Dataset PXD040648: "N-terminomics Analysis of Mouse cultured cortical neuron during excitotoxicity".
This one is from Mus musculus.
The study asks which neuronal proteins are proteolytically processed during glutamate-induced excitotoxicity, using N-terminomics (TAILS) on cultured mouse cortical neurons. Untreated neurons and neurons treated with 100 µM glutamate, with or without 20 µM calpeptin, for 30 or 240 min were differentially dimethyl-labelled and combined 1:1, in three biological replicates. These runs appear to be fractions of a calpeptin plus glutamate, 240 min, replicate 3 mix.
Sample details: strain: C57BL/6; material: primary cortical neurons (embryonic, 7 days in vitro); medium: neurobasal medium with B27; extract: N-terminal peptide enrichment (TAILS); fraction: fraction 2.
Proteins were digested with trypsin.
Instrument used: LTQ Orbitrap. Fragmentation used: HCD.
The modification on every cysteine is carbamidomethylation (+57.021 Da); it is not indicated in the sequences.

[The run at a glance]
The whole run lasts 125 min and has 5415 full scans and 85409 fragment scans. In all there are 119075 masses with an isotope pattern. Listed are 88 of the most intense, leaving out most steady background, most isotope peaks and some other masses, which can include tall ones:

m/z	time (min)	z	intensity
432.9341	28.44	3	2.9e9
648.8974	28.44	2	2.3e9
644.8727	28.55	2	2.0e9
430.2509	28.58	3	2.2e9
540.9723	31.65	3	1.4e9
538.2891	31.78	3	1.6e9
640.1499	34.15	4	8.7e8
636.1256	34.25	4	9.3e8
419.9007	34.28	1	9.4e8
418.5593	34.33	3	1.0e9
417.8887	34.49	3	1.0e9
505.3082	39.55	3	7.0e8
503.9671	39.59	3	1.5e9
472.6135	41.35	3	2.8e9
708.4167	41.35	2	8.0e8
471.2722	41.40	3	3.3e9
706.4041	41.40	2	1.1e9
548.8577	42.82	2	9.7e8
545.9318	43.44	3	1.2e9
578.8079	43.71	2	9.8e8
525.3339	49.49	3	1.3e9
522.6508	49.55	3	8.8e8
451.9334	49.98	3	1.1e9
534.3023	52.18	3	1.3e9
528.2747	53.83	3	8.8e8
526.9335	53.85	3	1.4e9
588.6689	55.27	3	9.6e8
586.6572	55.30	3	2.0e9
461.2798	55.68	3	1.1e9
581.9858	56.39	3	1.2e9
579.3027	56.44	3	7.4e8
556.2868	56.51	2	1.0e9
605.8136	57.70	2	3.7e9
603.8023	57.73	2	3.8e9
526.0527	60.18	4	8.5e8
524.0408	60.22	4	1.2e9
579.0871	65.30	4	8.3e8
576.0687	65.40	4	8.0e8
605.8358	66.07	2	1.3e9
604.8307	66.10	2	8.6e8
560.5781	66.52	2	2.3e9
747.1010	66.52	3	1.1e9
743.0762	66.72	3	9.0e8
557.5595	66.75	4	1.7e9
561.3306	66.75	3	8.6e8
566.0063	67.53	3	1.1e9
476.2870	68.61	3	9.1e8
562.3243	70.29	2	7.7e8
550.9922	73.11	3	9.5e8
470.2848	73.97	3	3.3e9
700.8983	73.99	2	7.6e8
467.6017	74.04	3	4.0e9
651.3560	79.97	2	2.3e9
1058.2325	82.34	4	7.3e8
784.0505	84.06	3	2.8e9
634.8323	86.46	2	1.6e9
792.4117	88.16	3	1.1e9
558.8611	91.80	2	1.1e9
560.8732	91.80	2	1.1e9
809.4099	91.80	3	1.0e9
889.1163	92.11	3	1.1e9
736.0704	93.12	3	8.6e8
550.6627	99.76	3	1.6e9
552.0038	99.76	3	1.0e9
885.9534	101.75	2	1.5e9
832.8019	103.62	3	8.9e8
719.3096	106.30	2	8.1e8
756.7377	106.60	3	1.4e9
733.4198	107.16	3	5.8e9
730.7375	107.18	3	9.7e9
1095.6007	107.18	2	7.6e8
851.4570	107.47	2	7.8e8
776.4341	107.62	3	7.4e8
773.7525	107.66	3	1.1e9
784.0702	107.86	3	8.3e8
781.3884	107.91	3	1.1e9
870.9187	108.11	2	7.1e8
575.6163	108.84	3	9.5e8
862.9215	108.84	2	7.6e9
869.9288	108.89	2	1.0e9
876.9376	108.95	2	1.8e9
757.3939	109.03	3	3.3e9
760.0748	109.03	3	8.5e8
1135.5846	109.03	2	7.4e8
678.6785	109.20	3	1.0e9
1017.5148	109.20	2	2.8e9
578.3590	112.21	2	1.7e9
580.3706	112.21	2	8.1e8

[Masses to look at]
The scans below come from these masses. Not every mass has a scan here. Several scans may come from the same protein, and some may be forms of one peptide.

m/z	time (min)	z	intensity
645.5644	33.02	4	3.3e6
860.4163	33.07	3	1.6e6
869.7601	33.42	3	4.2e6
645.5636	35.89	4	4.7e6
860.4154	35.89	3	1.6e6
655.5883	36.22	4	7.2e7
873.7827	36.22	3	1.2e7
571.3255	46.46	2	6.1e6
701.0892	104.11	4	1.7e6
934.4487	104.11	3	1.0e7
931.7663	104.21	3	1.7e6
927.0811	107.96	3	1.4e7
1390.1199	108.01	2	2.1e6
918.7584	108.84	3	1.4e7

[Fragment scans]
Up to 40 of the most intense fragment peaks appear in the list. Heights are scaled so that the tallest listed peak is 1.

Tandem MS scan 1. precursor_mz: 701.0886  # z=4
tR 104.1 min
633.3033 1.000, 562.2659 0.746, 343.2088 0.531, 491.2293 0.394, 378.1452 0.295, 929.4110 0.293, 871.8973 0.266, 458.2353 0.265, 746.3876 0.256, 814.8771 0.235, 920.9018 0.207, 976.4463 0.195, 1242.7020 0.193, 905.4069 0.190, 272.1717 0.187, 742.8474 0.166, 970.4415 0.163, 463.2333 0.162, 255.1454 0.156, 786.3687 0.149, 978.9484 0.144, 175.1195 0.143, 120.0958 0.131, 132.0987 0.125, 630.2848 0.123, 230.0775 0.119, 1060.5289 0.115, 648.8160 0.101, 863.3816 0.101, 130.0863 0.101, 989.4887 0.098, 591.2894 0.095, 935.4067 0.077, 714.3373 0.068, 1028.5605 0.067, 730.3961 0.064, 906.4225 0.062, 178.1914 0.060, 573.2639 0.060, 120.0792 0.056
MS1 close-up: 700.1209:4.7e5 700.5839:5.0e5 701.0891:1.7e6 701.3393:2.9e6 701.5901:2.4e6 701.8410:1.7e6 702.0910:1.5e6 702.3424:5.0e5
Fragment matches:
ion	m/z
y1+ +R	175.1195
y2+ +P	272.1717
y3+ +A	343.2088
y4+ +D	458.2353
y5+ +D	573.2639
y6+ +G	630.2848
y9+ +GFA	905.4069
y10+ +A	976.4463
y12++ +CK(+32.06)	648.8160
y13++ +M	714.3373
y14++ +G	742.8474
y15++ +S	786.3687
y16++ +G	814.8771
y17++ +N	871.8973
y18++ +D	929.4110
y19++ +V	978.9484
b3+ +(+32.06)-DDD	378.1452
b4+ +I	491.2293
b5+ +A	562.2659
b6+ +A	633.3033
b7+ +L	746.3876
y2-NH3+	255.1454
y17-NH3++	863.3816
y18-NH3++	920.9018
y19-NH3++	970.4415
a1+	120.0958
a4+	463.2333
DN internal	230.0775
F immonium	120.0792
Putative peptide: (+32.06)-DDDIAALVVDNGSGMCK(+32.06)AGFAGDDAPR (probable)
From: Actin, cytoplasmic 1 (Actb, P60710)

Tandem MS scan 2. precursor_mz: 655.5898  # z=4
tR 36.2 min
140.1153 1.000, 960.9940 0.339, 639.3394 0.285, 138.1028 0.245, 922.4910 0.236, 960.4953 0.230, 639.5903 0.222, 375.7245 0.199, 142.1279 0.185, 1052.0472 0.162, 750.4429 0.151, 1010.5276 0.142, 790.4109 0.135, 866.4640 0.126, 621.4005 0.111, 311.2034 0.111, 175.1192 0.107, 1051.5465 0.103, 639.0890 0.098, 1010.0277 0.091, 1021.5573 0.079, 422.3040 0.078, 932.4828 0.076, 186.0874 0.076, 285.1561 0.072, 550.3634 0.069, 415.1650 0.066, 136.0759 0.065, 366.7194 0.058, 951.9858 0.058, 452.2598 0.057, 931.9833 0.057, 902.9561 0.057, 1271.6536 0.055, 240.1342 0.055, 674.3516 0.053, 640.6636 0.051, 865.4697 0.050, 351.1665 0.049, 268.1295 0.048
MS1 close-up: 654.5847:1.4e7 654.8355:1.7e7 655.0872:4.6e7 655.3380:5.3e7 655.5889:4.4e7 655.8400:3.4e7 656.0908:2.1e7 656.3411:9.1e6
Fragment matches:
ion	m/z
y1+ +R	175.1192
y3+ +SK(+32.06)	422.3040
y4+ +Q	550.3634
y5+ +A	621.4005
y5++	311.2034
y6+ +E	750.4429
y6++	375.7245
y7+ +D	865.4697
y8+ +G	922.4910
y9+ +V	1021.5573
y11+ +SY	1271.6536
y15++	866.4640
y16++ +M	931.9833
y17++ +G	960.4953
y17+++	640.6636
y18++ +V	1010.0277
y6-H2O++	366.7194
y17-NH3++	951.9858
a1+	142.1279
precursor-CH4SO++++	639.5903
QGV internal	285.1561
Y immonium	136.0759
y16++ M+1	932.4828
y17++ M+1	960.9940
y18++ M+1	1010.5276
Putative peptide: (+32.06)-HQGVM(+15.99)VGMGQK(+32.06)DSYVGDEAQSK(+32.06)R (probable)
From: Actin, cytoplasmic 1 (Actb, P60710) (or a close relative)

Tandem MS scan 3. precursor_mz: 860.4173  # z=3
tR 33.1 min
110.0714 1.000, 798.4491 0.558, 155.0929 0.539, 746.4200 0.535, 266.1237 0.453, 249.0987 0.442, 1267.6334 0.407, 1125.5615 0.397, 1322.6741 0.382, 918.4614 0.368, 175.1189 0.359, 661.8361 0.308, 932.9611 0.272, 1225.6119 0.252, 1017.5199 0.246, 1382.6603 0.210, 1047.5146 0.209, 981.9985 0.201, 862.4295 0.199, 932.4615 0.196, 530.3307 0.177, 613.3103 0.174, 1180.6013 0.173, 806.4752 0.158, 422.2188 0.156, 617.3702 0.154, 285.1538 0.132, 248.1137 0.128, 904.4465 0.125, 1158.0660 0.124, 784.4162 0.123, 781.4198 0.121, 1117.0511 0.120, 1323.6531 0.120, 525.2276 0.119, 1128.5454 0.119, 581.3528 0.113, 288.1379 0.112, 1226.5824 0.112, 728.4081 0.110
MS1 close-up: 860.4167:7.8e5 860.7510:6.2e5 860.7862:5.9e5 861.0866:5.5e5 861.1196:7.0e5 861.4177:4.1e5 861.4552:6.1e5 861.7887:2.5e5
Fragment matches:
ion	m/z
y1+ +R	175.1189
y5+	617.3702
y6+ +E	746.4200
y8+ +GD	918.4614
y9+ +V	1017.5199
y10+ +Y	1180.6013
y11+ +S	1267.6334
y12+ +D	1382.6603
y15++ +GQK(+28.03)	862.4295
b2+ +HQ	266.1237
b4+ +GV	422.2188
y6-H2O+	728.4081
b2-H2O+	248.1137
b2-NH3+	249.0987
QGV internal	285.1538
VGM internal	288.1379
H immonium	110.0714
Putative peptide: HQGVM(+15.99)VGMGQK(+28.03)DSYVGDEAQSK(+28.03)R (uncertain); HQGVMVGM(+15.99)GQK(+28.03)DSYVGDEAQSK(+28.03)R (outside chance)
From: Actin, cytoplasmic 1 (Actb, P60710) (or a close relative)

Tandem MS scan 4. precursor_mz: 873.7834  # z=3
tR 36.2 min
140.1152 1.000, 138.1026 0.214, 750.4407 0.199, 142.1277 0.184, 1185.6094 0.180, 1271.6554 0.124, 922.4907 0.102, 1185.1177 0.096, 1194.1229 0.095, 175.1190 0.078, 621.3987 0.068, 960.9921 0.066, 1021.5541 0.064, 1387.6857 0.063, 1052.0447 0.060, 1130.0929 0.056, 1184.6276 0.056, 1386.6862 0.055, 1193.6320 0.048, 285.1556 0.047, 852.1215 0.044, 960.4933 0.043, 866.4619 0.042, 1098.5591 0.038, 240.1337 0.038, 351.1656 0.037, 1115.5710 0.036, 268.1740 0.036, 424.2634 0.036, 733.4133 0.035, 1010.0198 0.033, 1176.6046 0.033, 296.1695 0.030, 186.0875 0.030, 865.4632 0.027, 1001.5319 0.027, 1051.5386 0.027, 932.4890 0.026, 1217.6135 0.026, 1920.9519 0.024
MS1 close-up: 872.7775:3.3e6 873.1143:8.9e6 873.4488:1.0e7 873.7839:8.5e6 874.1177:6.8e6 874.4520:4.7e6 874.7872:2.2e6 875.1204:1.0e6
Same neutral mass as scan 2, at another charge and at about the same time. Recurring here: scan 2's y6+, y7+, y8+, y9+, y11+, y15++, y17++ and y18++.
Fragment matches:
ion	m/z
y1+ +R	175.1190
y5+	621.3987
y6+ +E	750.4407
y7+ +D	865.4632
y8+ +G	922.4907
y9+ +V	1021.5541
y10+ +Y	1184.6276
y11+ +S	1271.6554
y12+ +D	1386.6862
y15++ +GQK(+32.06)	866.4619
y17++ +GM	960.4933
y18++ +V	1010.0198
y6-NH3+	733.4133
a1+	142.1277
QGV internal	285.1556
y17++ M+1	960.9921
y12+ M+1	1387.6857
Putative peptide: (+32.06)-HQGVM(+15.99)VGMGQK(+32.06)DSYVGDEAQSK(+32.06)R (probable)
From: Actin, cytoplasmic 1 (Actb, P60710) (or a close relative)

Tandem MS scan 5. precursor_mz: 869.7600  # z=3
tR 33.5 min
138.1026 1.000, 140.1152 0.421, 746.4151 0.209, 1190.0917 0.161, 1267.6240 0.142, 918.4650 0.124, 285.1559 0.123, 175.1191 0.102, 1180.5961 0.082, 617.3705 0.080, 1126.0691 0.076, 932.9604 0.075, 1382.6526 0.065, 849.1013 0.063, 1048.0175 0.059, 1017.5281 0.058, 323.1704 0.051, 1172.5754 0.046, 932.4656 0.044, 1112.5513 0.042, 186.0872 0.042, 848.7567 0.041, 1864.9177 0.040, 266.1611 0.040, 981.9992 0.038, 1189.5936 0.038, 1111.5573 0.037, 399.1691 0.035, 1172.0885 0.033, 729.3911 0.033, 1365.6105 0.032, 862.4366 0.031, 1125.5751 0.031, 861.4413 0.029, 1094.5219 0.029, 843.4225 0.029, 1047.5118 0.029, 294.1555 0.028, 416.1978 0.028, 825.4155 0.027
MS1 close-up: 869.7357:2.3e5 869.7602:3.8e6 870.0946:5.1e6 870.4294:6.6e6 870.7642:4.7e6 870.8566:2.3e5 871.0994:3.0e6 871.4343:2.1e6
Fragment matches:
ion	m/z
y1+ +R	175.1191
y5+	617.3705
y6+ +E	746.4151
y7+ +D	861.4413
y8+ +G	918.4650
y9+ +V	1017.5281
y10+ +Y	1180.5961
y11+ +S	1267.6240
y12+ +D	1382.6526
y15++ +GQK(+28.03)	862.4366
b2+ +(+28.03)-HQ	294.1555
y6-NH3+	729.3911
y7-H2O+	843.4225
y14-NH3++	825.4155
a1+	138.1026
a2+	266.1611
QG internal	186.0872
QGV internal	285.1559
Putative peptide: (+28.03)-HQGVM(+15.99)VGMGQK(+28.03)DSYVGDEAQSK(+28.03)R (uncertain); (+28.03)-HQGVMVGM(+15.99)GQK(+28.03)DSYVGDEAQSK(+28.03)R (uncertain)
From: Actin, cytoplasmic 1 (Actb, P60710) (or a close relative)

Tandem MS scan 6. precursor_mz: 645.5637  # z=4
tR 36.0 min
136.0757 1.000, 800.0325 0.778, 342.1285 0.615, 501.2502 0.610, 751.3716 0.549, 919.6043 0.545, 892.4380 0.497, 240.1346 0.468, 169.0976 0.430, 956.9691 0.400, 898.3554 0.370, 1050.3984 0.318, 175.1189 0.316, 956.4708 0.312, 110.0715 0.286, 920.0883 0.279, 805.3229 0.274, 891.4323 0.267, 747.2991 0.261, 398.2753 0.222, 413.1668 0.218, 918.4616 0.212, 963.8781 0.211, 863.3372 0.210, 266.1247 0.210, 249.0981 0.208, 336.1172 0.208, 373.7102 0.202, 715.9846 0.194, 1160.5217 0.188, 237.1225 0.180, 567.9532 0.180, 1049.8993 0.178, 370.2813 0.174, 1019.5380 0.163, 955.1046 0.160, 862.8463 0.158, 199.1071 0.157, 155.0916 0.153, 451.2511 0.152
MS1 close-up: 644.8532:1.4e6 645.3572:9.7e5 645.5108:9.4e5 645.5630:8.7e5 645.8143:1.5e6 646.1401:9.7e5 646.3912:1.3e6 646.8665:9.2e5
Fragment matches:
ion	m/z
y1+ +R	175.1189
y6++	373.7102
y8+ +GD	918.4616
y17++	956.4708
b2+ +HQ	266.1247
b2-NH3+	249.0981
H immonium	110.0715
Y immonium	136.0757
y17++ M+1	956.9691
Putative peptide: HQGVM(+15.99)VGMGQK(+28.03)DSYVGDEAQSK(+28.03)R (outside chance)
From: Actin, cytoplasmic 1 (Actb, P60710) (or a close relative), if the peptide is right

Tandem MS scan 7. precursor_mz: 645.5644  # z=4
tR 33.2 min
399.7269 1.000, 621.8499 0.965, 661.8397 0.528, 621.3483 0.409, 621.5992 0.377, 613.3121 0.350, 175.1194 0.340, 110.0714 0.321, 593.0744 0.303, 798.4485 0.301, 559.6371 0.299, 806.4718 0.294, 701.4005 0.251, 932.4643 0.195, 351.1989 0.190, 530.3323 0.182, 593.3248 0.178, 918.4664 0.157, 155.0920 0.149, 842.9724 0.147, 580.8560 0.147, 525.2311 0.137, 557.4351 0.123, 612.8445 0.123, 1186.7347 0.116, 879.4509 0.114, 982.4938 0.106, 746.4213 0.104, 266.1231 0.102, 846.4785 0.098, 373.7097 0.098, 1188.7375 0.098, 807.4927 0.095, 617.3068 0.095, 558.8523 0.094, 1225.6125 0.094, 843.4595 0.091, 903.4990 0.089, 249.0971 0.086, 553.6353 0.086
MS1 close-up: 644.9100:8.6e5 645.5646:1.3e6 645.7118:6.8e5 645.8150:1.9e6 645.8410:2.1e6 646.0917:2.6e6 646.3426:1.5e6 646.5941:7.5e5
Fragment matches:
ion	m/z
y1+ +R	175.1194
y6+	746.4213
y6++	373.7097
y8+ +GD	918.4664
b2+ +HQ	266.1231
b2-NH3+	249.0971
H immonium	110.0714
Putative peptide: HQGVM(+15.99)VGMGQK(+28.03)DSYVGDEAQSK(+28.03)R (outside chance); HQGVMVGM(+15.99)GQK(+28.03)DSYVGDEAQSK(+28.03)R (outside chance)
From: Actin, cytoplasmic 1 (Actb, P60710) (or a close relative), if the peptide is right

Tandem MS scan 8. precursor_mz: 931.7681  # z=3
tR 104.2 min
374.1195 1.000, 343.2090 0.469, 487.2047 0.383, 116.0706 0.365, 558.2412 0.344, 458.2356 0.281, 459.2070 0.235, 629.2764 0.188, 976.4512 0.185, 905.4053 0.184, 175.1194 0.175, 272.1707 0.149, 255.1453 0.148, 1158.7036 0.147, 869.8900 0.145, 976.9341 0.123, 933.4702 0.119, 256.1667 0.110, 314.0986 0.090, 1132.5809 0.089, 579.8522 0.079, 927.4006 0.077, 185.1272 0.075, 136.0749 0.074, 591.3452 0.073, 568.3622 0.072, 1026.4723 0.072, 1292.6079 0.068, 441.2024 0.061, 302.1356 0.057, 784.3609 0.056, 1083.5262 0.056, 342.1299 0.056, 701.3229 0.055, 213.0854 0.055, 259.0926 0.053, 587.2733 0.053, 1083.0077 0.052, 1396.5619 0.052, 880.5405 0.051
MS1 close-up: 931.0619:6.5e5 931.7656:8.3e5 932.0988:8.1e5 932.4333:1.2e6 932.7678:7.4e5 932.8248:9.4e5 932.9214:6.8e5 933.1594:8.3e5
Relative to scan 1, the neutral mass is about 8.04 Da lighter. The peaks in common include that scan's y1+, y2+, y3+, y4+, y9+ and y10+.
Fragment matches:
ion	m/z
y1+ +R	175.1194
y2+ +P	272.1707
y3+ +A	343.2090
y4+ +D	458.2356
y7+ +AGD	701.3229
y9+ +GF	905.4053
y10+ +A	976.4512
y11+ +K(+28.03)	1132.5809
y12+ +C	1292.6079
y15++ +SGM	784.3609
y17++ +NG	869.8900
y18++ +D	927.4006
y19++ +V	976.9341
y20++ +V	1026.4723
y21++ +L	1083.0077
b2+ +(+28.03)-DD	259.0926
b3+ +D	374.1195
b4+ +I	487.2047
b5+ +A	558.2412
b6+ +A	629.2764
y2-NH3+	255.1453
a1+	116.0706
a4+	459.2070
IA internal	185.1272
IAA internal	256.1667
Putative peptide: (+28.03)-DDDIAALVVDNGSGMCK(+28.03)AGFAGDDAPR (probable)
From: Actin, cytoplasmic 1 (Actb, P60710)

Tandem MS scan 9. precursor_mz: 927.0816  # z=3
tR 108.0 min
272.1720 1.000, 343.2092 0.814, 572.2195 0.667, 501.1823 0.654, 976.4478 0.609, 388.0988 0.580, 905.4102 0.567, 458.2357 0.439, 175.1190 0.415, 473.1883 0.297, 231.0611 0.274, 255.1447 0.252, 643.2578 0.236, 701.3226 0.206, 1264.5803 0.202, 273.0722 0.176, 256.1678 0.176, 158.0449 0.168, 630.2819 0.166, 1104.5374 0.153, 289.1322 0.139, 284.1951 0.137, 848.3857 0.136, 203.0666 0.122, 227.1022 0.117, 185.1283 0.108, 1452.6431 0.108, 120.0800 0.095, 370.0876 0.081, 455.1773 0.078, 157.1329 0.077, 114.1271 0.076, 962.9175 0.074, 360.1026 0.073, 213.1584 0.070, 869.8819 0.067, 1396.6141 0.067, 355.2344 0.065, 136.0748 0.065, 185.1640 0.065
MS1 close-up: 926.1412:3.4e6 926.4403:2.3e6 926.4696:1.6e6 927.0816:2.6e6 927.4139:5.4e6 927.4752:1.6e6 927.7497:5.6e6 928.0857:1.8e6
Compared with scan 8, this peptide measures about 14.06 Da lighter. Shared peaks include scan 8's y1+, y2+, y3+, y4+, y7+, y9+ and y10+.
Fragment matches:
ion	m/z
y1+ +R	175.1190
y2+ +P	272.1720
y3+ +A	343.2092
y4+ +D	458.2357
y6+ +GD	630.2819
y7+ +A	701.3226
y8+ +F	848.3857
y9+ +G	905.4102
y10+ +A	976.4478
y11+ +K	1104.5374
y12+ +C	1264.5803
y14+ +GM	1452.6431
y19++	962.9175
b1+ +(+42.01)-D	158.0449
b2+ +D	273.0722
b3+ +D	388.0988
b4+ +I	501.1823
b5+ +A	572.2195
b6+ +A	643.2578
y2-NH3+	255.1447
b3-H2O+	370.0876
a3+	360.1026
a4+	473.1883
IA-CO internal	157.1329
IA internal	185.1283
LV-CO internal	185.1640
DD-CO internal	203.0666
LV internal	213.1584
DD internal	231.0611
IAA internal	256.1678
ALV internal	284.1951
CK internal	289.1322
AALV internal	355.2344
F immonium	120.0800
Putative peptide: (+42.01)-DDDIAALVVDNGSGMCKAGFAGDDAPR (secure)
From: Actin, cytoplasmic 1 (Actb, P60710)

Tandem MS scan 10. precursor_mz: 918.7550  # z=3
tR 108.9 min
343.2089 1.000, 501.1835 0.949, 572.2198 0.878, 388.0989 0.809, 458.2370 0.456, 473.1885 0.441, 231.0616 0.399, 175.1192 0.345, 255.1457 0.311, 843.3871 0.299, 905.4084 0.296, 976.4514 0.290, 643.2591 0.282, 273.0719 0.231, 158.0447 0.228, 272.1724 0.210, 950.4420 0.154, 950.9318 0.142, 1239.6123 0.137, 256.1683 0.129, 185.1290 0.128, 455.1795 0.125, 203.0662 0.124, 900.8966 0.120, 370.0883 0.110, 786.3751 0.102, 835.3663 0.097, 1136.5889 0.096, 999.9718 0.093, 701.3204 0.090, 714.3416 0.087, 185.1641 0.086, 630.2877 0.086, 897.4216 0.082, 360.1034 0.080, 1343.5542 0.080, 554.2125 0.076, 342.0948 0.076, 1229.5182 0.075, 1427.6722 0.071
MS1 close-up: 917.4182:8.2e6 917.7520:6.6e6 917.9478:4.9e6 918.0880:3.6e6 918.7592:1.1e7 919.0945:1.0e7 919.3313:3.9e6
Fragment matches:
ion	m/z
y1+ +R	175.1192
y2+ +P	272.1724
y3+ +A	343.2089
y4+ +D	458.2370
y6+ +GD	630.2877
y7+ +A	701.3204
y9+ +GF	905.4084
y10+ +A	976.4514
b2+ +DD	231.0616
y2-NH3+	255.1457
a2+	203.0662
IAA internal	256.1683
Putative peptide: DDDIAALVVDNGSGM(+15.99)CKAGFAGDDAPR via the M+1 peak (favoured); DDDIAALVVDN(+0.98)GSGM(+15.99)CKAGFAGDDAPR (outside chance)
From: Actin, cytoplasmic 1 (Actb, P60710)

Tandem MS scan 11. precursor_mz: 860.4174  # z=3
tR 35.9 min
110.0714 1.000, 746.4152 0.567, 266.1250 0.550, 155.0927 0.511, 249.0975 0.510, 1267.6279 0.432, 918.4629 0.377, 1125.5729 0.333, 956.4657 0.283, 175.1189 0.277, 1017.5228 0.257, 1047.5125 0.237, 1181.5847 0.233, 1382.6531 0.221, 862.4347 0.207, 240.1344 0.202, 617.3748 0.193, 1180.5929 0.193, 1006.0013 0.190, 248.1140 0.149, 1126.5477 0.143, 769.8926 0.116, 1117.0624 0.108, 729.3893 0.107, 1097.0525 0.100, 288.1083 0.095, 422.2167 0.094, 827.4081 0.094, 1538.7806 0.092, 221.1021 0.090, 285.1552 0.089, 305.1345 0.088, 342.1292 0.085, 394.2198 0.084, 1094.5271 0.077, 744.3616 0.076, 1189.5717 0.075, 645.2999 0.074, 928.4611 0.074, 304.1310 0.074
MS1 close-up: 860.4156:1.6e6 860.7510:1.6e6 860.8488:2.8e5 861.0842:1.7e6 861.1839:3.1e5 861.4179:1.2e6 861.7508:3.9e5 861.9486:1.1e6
Fragment matches:
ion	m/z
y1+ +R	175.1189
y5+	617.3748
y6+ +E	746.4152
y8+ +GD	918.4629
y9+ +V	1017.5228
y10+ +Y	1180.5929
y11+ +S	1267.6279
y12+ +D	1382.6531
y13+ +K(+28.03)	1538.7806
y13++	769.8926
y15++ +GQ	862.4347
y17++ +GM	956.4657
y18++ +V	1006.0013
b2+ +HQ	266.1250
b4+ +GV	422.2167
y6-NH3+	729.3893
b2-H2O+	248.1140
b2-NH3+	249.0975
b3-H2O+	305.1345
a4+	394.2198
QGV internal	285.1552
GVM(+15.99) internal	304.1310
H immonium	110.0714
Putative peptide: HQGVM(+15.99)VGMGQK(+28.03)DSYVGDEAQSK(+28.03)R (probable)
From: Actin, cytoplasmic 1 (Actb, P60710) (or a close relative)

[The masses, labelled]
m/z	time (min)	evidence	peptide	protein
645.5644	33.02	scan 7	HQGVM(+15.99)VGMGQK(+28.03)DSYVGDEAQSK(+28.03)R (only a guess)	Actb (or a close relative), if the peptide is right
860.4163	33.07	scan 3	HQGVM(+15.99)VGMGQK(+28.03)DSYVGDEAQSK(+28.03)R (site uncertain)	Actb (or a close relative)
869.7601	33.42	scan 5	(+28.03)-HQGVM(+15.99)VGMGQK(+28.03)DSYVGDEAQSK(+28.03)R (site uncertain)	Actb (or a close relative)
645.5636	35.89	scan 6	HQGVM(+15.99)VGMGQK(+28.03)DSYVGDEAQSK(+28.03)R (only a guess)	Actb (or a close relative), if the peptide is right
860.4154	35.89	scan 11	HQGVM(+15.99)VGMGQK(+28.03)DSYVGDEAQSK(+28.03)R	Actb (or a close relative)
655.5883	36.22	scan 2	(+32.06)-HQGVM(+15.99)VGMGQK(+32.06)DSYVGDEAQSK(+32.06)R	Actb (or a close relative)
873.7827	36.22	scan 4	(+32.06)-HQGVM(+15.99)VGMGQK(+32.06)DSYVGDEAQSK(+32.06)R	Actb (or a close relative)
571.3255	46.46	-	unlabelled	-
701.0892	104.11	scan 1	(+32.06)-DDDIAALVVDNGSGMCK(+32.06)AGFAGDDAPR	Actb
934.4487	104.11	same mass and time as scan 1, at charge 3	(+32.06)-DDDIAALVVDNGSGMCK(+32.06)AGFAGDDAPR	Actb
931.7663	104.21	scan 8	(+28.03)-DDDIAALVVDNGSGMCK(+28.03)AGFAGDDAPR	Actb
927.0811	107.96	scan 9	(+42.01)-DDDIAALVVDNGSGMCKAGFAGDDAPR	Actb
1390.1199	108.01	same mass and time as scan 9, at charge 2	(+42.01)-DDDIAALVVDNGSGMCKAGFAGDDAPR	Actb
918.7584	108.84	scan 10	DDDIAALVVDNGSGM(+15.99)CKAGFAGDDAPR via the M+1 peak (uncertain)	Actb

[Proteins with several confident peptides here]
- Scans 1, 2, 3, 4, 5, 8, 9, 10 and 11: 2 peptides of Actin, cytoplasmic 1 (Actb, P60710). These scans cover residues 2-28 and 40-62 of its 375 residues. 1 of the peptides could also come from a close relative. Scans 6 and 7 may belong here too.